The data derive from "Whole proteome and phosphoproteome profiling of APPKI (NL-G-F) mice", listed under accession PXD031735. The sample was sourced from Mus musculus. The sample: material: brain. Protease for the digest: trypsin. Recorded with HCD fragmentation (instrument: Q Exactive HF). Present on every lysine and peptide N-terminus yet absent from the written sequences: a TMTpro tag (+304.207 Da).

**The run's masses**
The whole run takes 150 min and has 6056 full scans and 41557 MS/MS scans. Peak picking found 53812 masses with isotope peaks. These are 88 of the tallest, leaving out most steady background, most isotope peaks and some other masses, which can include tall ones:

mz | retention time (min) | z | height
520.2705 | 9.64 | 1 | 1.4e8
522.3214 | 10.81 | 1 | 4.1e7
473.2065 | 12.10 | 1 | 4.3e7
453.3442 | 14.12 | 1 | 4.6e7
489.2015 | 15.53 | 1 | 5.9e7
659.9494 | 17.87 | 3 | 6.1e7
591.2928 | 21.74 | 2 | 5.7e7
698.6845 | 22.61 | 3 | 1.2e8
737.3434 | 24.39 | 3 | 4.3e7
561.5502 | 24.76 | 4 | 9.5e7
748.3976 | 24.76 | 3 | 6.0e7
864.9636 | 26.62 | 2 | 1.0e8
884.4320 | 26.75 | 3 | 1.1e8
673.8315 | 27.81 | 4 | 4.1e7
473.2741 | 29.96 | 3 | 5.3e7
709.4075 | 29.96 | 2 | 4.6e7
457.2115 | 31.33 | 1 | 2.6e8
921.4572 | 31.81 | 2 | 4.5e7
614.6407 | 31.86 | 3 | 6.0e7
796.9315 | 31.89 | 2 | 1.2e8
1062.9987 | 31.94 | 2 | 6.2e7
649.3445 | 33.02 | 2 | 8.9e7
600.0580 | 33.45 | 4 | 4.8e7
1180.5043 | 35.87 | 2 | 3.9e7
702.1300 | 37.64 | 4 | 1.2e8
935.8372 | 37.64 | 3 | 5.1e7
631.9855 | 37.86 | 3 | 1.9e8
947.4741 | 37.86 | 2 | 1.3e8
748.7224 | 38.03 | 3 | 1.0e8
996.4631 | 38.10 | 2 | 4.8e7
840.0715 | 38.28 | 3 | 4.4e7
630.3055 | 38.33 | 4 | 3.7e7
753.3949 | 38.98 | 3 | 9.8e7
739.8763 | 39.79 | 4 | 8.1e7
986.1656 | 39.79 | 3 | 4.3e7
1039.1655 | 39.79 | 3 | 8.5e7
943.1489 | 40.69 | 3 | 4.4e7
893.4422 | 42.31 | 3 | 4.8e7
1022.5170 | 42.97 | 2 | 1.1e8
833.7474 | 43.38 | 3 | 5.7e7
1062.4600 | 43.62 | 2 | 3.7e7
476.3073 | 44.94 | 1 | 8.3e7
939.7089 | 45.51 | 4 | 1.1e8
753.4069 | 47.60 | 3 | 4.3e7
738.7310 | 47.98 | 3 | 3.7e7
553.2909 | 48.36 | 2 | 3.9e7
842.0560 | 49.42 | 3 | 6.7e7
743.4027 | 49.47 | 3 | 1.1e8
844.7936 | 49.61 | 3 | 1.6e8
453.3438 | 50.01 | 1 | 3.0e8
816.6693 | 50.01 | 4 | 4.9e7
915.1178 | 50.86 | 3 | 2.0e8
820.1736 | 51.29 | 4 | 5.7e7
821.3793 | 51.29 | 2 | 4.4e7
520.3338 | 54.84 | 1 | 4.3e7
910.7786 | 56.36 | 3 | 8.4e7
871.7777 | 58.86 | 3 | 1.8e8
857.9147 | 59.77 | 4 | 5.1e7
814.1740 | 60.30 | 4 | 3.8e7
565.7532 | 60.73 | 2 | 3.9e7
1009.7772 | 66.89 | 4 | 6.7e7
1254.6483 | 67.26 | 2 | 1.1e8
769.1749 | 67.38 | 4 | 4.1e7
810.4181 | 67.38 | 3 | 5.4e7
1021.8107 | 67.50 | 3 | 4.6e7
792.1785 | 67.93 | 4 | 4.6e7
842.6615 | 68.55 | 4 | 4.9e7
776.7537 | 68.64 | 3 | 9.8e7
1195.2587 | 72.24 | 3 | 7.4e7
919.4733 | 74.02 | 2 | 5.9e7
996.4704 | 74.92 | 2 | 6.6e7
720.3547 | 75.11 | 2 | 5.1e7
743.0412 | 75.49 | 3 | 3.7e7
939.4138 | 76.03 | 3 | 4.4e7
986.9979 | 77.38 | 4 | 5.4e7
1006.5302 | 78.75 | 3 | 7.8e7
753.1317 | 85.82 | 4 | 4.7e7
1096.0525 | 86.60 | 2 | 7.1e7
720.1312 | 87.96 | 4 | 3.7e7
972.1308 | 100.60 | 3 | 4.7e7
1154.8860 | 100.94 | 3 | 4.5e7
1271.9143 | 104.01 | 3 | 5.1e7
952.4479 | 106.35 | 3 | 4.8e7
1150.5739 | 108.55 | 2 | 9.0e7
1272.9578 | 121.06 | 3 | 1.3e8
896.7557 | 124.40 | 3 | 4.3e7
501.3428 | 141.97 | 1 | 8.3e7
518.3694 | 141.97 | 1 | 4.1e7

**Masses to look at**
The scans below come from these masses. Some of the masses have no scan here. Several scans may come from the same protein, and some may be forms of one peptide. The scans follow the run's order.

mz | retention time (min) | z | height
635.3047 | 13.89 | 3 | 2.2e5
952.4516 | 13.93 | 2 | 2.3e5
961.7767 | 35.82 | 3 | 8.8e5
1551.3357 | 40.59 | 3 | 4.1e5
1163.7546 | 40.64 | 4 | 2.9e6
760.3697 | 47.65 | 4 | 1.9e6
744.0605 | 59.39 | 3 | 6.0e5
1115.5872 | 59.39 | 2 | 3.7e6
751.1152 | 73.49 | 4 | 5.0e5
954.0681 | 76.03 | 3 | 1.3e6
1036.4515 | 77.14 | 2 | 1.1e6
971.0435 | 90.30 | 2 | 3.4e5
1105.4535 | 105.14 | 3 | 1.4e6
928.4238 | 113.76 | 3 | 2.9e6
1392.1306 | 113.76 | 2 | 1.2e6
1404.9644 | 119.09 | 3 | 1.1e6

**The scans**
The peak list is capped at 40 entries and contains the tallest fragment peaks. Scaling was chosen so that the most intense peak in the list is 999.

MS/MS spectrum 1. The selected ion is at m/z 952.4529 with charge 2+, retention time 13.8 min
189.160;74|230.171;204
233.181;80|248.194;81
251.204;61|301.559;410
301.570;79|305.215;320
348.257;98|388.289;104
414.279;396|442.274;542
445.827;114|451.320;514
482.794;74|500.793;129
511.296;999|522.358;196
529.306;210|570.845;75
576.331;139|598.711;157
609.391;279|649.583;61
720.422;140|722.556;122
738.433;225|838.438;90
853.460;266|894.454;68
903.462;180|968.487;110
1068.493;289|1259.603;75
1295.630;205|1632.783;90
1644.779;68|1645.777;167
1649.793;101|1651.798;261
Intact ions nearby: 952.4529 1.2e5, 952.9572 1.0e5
Shortlist:
  HS(ph)PTEDDESAK, 95%
  HSPT(ph)EDDESAK, 5%
Same sequence; the site is what is uncertain.
Source protein: Microtubule-associated protein 1B (Map1b, P14873)
Peaks accounted for, taking the likeliest candidate:
511.296: b2-H3PO4+
442.274: b1+
451.320: y1+
414.279: a1+
305.215: whole tag
1068.493: b7-H3PO4+
609.391: y3+
853.460: y5+
738.433: y4+
1295.630: y9+
522.358: y2+
903.462: p-H3PO4++
720.422: y4-H2O+
968.487: y6+
838.438: b5-H3PO4+

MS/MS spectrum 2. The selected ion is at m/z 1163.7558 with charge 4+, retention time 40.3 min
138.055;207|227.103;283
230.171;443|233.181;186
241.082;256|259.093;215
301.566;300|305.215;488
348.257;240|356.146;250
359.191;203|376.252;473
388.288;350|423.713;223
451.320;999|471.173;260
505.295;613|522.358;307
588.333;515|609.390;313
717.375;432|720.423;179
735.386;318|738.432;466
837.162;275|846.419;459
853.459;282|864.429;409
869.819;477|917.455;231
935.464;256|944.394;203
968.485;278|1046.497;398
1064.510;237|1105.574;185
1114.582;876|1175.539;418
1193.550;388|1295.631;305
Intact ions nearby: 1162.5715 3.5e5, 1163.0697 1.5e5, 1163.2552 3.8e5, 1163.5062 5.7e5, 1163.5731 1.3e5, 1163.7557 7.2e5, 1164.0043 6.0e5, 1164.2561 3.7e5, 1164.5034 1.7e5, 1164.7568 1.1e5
Shortlist:
  AET(ph)EEAEEPEEDGEDNASGSASKHS(ph)PTEDDESAK via the M+2 peak, 40%
  AET(ph)EEAEEPEEDGEDNASGSAS(ph)KHSPTEDDESAK via the M+2 peak, 10%
  AET(ph)EEAEEPEEDGEDNAS(ph)GSASKHSPTEDDESAK via the M+2 peak, 10%
  AET(ph)EEAEEPEEDGEDNASGS(ph)ASKHSPTEDDESAK via the M+2 peak, 10%
  other, 30%
Same sequence; the site is what is uncertain.
Source protein: Microtubule-associated protein 1B (Map1b, P14873), if the peptide is right
Peaks accounted for, taking the likeliest candidate:
451.320: y1+
505.295: b2+
588.333: b3-H3PO4+
305.215: whole tag
376.252: b1+
738.432: y4+
846.419: b5-H3PO4+
717.375: b4-H3PO4+
1175.539: b8-H3PO4+
1046.497: b7-H3PO4+
609.390: y3+
522.358: y2+
1295.631: y9+
227.103: int. EP
853.459: y5+
968.485: y6+
471.173: int. PEED
241.082: int. EE-H2O
356.146: int. EEP
348.257: a1+
917.455: b6-H3PO4+
259.093: int. EE
944.394: b5+
720.423: y4-H2O+

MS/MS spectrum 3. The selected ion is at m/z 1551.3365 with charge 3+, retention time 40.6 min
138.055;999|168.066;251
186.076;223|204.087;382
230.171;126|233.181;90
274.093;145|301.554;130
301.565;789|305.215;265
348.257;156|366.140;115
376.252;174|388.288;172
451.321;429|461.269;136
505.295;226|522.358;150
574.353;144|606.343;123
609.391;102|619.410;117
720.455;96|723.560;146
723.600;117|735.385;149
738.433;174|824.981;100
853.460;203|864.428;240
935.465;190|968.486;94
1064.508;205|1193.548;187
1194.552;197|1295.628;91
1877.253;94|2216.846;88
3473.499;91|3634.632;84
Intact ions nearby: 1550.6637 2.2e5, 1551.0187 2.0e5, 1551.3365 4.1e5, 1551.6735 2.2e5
Shortlist:
  AETEEAEEPEEDGEDNAS(ph)GSASKHS(ph)PTEDDESAK via the M+2 peak, 25%
  AETEEAEEPEEDGEDNASGS(ph)ASKHS(ph)PTEDDESAK via the M+2 peak, 25%
  AETEEAEEPEEDGEDNASGSAS(ph)KHS(ph)PTEDDESAK via the M+2 peak, 25%
  other, 25%
Same sequence; the site is what is uncertain.
Source protein: Microtubule-associated protein 1B (Map1b, P14873), if the peptide is right
Peaks accounted for, taking the likeliest candidate:
451.321: y1+
305.215: whole tag
864.428: b5+
505.295: b2+
1064.508: b7+
853.460: y5+
1194.552: b8+ 13C
935.465: b6+
1193.548: b8+
738.433: y4+
376.252: b1+
348.257: a1+
522.358: y2+
735.385: b4+
606.343: b3+
609.391: y3+
968.486: y6+
1295.628: y9+

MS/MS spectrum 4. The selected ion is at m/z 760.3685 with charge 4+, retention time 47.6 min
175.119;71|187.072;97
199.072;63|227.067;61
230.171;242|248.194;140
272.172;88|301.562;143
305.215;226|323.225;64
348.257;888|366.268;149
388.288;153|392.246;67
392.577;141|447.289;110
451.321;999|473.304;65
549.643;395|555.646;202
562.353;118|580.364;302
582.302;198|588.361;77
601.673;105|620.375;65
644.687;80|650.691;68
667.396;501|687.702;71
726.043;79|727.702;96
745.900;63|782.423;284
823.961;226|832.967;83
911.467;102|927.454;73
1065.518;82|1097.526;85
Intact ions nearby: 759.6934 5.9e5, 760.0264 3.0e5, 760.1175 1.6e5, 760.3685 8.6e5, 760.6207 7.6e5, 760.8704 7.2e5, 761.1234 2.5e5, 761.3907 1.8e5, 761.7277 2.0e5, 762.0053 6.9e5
Shortlist:
  SKS(ph)GRS(ph)LNEDVGEEDSEK, 80%
  S(ph)KSGRS(ph)LNEDVGEEDSEK, 10%
Same sequence; the site is what is uncertain.
Source protein: Regulator of G-protein signaling 12 (Rgs12, Q8CGE9)
Peaks accounted for, taking the likeliest candidate:
451.321: y1+
667.396: y3+
580.364: y2+
782.423: y4+
305.215: whole tag
562.353: y2-H2O+
447.289: b3-H3PO4++
911.467: y5+
1097.526: y7+
392.246: b1+

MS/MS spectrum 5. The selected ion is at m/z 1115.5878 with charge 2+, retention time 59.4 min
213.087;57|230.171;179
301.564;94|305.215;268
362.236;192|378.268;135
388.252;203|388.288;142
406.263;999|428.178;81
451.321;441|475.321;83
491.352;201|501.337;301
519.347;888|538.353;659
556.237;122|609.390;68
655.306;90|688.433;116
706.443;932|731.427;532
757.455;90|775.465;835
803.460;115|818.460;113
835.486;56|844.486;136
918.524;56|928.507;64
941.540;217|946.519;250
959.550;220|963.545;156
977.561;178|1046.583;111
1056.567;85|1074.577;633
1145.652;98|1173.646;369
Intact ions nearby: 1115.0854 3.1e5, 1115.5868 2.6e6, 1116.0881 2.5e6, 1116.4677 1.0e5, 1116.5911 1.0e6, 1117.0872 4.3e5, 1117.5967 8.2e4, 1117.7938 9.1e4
Shortlist:
  TLPDSQQVPSS(ph)PASK, 95%
Source protein: Regulator of G-protein signaling 12 (Rgs12, Q8CGE9)
Peaks accounted for:
406.263: b1+
706.443: y4+
519.347: b2+
775.465: y5-H3PO4+
538.353: y2+
1074.577: b7+
731.427: b4+
451.321: y1+
1173.646: b8+
501.337: b2-H2O+
305.215: whole tag
946.519: b6+
959.550: y7-H3PO4+
491.352: a2+
378.268: a1+
556.237: int. PDSQQ
688.433: y4-H2O+
818.460: b5+
1046.583: a7+
1145.652: a8+
655.306: int. PDSQQV
1056.567: b7-H2O+
428.178: int. PDSQ
609.390: y3+
928.507: b6-H2O+
213.087: int. PD
918.524: a6+

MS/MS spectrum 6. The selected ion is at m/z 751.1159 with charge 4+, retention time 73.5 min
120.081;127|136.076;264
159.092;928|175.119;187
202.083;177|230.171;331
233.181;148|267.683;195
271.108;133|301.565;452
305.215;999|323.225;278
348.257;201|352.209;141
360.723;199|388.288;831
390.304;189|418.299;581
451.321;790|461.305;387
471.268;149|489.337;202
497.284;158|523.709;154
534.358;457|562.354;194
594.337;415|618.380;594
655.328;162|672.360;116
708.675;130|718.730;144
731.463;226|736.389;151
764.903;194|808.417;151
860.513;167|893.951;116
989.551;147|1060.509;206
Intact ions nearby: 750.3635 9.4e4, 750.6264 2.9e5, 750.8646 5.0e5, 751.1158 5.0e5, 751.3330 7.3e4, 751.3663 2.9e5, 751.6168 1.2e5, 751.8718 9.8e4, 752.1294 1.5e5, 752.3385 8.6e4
Shortlist:
  IAELEEERS(ph)QGSTSNSDWM(ox)K, 90%
Source protein: Microtubule-associated protein 1B (Map1b, P14873)
Peaks accounted for:
305.215: whole tag
159.092: W immonium
451.321: y1+
618.380: b3+
418.299: b1+
534.358: y2-CH4SO+
731.463: b4+
1060.509: b17-H3PO4++
489.337: b2+
764.903: b11-H3PO4++
390.304: a1+
860.513: b5+
808.417: b12-H3PO4++
736.389: b10-H3PO4++
989.551: b6+
672.360: b9-H3PO4++

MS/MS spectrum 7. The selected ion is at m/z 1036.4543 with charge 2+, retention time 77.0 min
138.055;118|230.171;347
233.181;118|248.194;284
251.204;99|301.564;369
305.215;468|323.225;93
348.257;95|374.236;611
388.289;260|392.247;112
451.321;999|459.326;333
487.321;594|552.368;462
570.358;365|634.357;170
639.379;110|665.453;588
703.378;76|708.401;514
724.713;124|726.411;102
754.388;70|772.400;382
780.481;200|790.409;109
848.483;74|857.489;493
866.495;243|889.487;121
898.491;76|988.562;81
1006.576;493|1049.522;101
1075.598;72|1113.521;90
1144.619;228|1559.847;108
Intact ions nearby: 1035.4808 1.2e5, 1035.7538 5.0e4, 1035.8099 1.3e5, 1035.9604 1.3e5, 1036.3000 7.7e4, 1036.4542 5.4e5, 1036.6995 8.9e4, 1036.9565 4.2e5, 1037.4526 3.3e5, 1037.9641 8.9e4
Shortlist:
  S(ph)LM(ox)S(ph)S(ph)PEDLTK, 95%
Source protein: Microtubule-associated protein 1B (Map1b, P14873)
Peaks accounted for:
451.321: y1+
487.321: b2-H3PO4+
665.453: y3+
1006.576: y6+
305.215: whole tag
552.368: y2+
780.481: y4+
634.357: b3-H3PO4+
988.562: y6-H2O+
1075.598: y7-H3PO4+

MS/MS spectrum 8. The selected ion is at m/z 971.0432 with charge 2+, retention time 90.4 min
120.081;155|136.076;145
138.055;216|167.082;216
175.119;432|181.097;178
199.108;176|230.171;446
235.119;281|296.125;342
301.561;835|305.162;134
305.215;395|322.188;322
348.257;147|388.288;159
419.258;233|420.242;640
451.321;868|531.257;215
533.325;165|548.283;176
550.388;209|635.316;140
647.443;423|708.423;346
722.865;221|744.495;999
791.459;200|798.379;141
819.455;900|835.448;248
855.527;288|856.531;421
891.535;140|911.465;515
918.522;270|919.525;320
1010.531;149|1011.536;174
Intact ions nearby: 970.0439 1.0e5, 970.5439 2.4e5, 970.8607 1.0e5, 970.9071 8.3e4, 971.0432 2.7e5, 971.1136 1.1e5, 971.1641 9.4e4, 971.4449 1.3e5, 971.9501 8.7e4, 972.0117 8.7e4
Shortlist:
  DLTGQVPT(ph)PPVK via the M+1 peak, 99%
Source protein: Microtubule-associated protein 1B (Map1b, P14873)
Peaks accounted for:
744.495: y4+
819.455: b5+
451.321: y1+
420.242: b1+
647.443: y3+
305.215: whole tag
919.525: b6+ 13C
918.522: b6+
550.388: y2+
791.459: a5+
533.325: b2+

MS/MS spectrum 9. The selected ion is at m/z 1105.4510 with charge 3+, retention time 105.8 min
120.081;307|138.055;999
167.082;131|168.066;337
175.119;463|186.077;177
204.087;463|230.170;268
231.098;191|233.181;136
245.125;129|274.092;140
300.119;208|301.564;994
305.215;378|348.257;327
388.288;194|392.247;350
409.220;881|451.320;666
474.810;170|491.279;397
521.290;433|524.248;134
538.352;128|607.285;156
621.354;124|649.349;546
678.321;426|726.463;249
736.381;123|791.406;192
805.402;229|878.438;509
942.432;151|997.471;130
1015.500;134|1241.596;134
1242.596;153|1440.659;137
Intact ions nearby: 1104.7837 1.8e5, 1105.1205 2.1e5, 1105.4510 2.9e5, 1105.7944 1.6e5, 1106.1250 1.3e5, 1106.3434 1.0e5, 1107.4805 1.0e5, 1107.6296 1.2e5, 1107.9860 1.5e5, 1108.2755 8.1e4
Shortlist:
  SEQSS(ph)MSIEFGQESPEHS(ph)FAMDFSR, 30%
  SEQSS(ph)MSIEFGQES(ph)PEHSFAMDFSR, 20%
  SEQSSMS(ph)IEFGQESPEHS(ph)FAMDFSR, 15%
  SEQSS(ph)MS(ph)IEFGQESPEHSFAMDFSR, 10%
  other, 25%
Same sequence; the site is what is uncertain.
Source protein: a variant or close relative of Microtubule-associated protein 1B (Map1b, P14873), if the peptide is right
Peaks accounted for, taking the likeliest candidate:
409.220: y3+
649.349: b3+
175.119: y1+
521.290: b2+
305.215: whole tag
392.247: b1+
120.081: F immonium
805.402: b5-H3PO4+
524.248: y4+
245.125: y2-NH3+
621.354: a3+
736.381: b4+

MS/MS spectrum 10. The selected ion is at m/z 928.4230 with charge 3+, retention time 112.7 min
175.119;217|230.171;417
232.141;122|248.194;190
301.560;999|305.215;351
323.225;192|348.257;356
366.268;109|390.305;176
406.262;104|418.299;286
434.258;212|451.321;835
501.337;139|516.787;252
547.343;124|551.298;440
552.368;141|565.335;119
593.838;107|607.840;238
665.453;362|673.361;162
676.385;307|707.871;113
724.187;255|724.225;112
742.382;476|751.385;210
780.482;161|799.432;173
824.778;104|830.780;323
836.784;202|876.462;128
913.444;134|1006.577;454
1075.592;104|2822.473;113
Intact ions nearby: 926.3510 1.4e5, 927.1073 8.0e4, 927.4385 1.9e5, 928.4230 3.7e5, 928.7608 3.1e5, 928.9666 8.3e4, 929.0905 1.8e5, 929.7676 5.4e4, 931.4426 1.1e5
Relative to scan 7, the neutral mass is about 711.35 Da heavier. Recurring here: scan 7's y1+, y2+, y3+, y4+ and y6+.
Shortlist:
  ELEAERS(ph)LMS(ph)S(ph)PEDLTK, 99%
Source protein: Microtubule-associated protein 1B (Map1b, P14873)
Peaks accounted for:
451.321: y1+
1006.577: y6+
551.298: b7-H3PO4++
665.453: y3+
305.215: whole tag
676.385: b3+
516.787: b6++
607.840: b8-H3PO4++
434.258: b1+
673.361: b9-H3PO4++
780.482: y4+
552.368: y2+
876.462: b5+
547.343: b2+
406.262: a1+
1075.592: y7-H3PO4+

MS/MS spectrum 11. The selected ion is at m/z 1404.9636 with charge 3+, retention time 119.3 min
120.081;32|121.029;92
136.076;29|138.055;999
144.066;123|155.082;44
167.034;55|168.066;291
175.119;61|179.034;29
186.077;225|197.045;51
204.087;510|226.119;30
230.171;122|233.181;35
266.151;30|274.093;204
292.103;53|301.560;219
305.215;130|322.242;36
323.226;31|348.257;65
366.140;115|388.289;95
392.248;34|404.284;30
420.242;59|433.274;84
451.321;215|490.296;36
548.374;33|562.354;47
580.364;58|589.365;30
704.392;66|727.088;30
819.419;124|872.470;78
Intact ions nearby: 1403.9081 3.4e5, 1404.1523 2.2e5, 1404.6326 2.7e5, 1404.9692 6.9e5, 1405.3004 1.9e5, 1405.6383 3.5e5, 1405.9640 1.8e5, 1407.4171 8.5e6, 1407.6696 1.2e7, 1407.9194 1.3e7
Shortlist:
  QGVDDIEKFEDEGAGFEES(ph)S(ph)ETGDYEEK via the M+1 peak, 35%
  QGVDDIEKFEDEGAGFEES(ph)SET(ph)GDYEEK via the M+1 peak, 25%
  QGVDDIEKFEDEGAGFEESS(ph)ET(ph)GDYEEK via the M+1 peak, 25%
  other, 15%
Same sequence; the site is what is uncertain.
Source protein: Microtubule-associated protein 1B (Map1b, P14873)
Peaks accounted for, taking the likeliest candidate:
451.321: y1+
305.215: whole tag
819.419: b5+
433.274: b1+
872.470: y4+
704.392: b4+
580.364: y2+
562.354: y2-H2O+
490.296: b2+
120.081: F immonium
589.365: b3+
136.076: Y immonium

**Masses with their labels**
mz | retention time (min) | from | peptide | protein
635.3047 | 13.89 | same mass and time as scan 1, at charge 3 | HS(ph)PTEDDESAK (site uncertain) | Map1b
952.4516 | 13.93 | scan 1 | HS(ph)PTEDDESAK (site uncertain) | Map1b
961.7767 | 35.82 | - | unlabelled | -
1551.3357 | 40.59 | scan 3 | AETEEAEEPEEDGEDNAS(ph)GSASKHS(ph)PTEDDESAK via the M+2 peak (only a guess) | Map1b, if the peptide is right
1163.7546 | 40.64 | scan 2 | AET(ph)EEAEEPEEDGEDNASGSASKHS(ph)PTEDDESAK via the M+2 peak (only a guess) | Map1b, if the peptide is right
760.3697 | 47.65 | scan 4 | SKS(ph)GRS(ph)LNEDVGEEDSEK (site uncertain) | Rgs12
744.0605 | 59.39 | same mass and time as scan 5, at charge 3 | TLPDSQQVPSS(ph)PASK | Rgs12
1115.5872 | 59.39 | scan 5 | TLPDSQQVPSS(ph)PASK | Rgs12
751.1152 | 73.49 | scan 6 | IAELEEERS(ph)QGSTSNSDWM(ox)K | Map1b
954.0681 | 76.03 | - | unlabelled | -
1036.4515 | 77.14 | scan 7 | S(ph)LM(ox)S(ph)S(ph)PEDLTK | Map1b
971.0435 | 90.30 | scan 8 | DLTGQVPT(ph)PPVK via the M+1 peak | Map1b
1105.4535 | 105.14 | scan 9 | SEQSS(ph)MSIEFGQESPEHS(ph)FAMDFSR (only a guess) | a variant or close relative of Map1b, if the peptide is right
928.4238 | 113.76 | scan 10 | ELEAERS(ph)LMS(ph)S(ph)PEDLTK | Map1b
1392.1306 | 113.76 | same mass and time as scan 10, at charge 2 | ELEAERS(ph)LMS(ph)S(ph)PEDLTK | Map1b
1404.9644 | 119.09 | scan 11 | QGVDDIEKFEDEGAGFEES(ph)S(ph)ETGDYEEK via the M+1 peak (site uncertain) | Map1b

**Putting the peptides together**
- Scans 1, 6, 7, 8, 10 and 11: 6 peptides of Microtubule-associated protein 1B (Map1b, P14873). These scans cover residues 328-347, 520-531, 819-835, 915-942 and 966-976 of its 2464 residues. Scans 2, 3 and 9 may belong here too.
- Scans 4 and 5: 2 peptides of Regulator of G-protein signaling 12 (Rgs12, Q8CGE9). These scans cover residues 840-854 and 874-891 of its 1381 residues.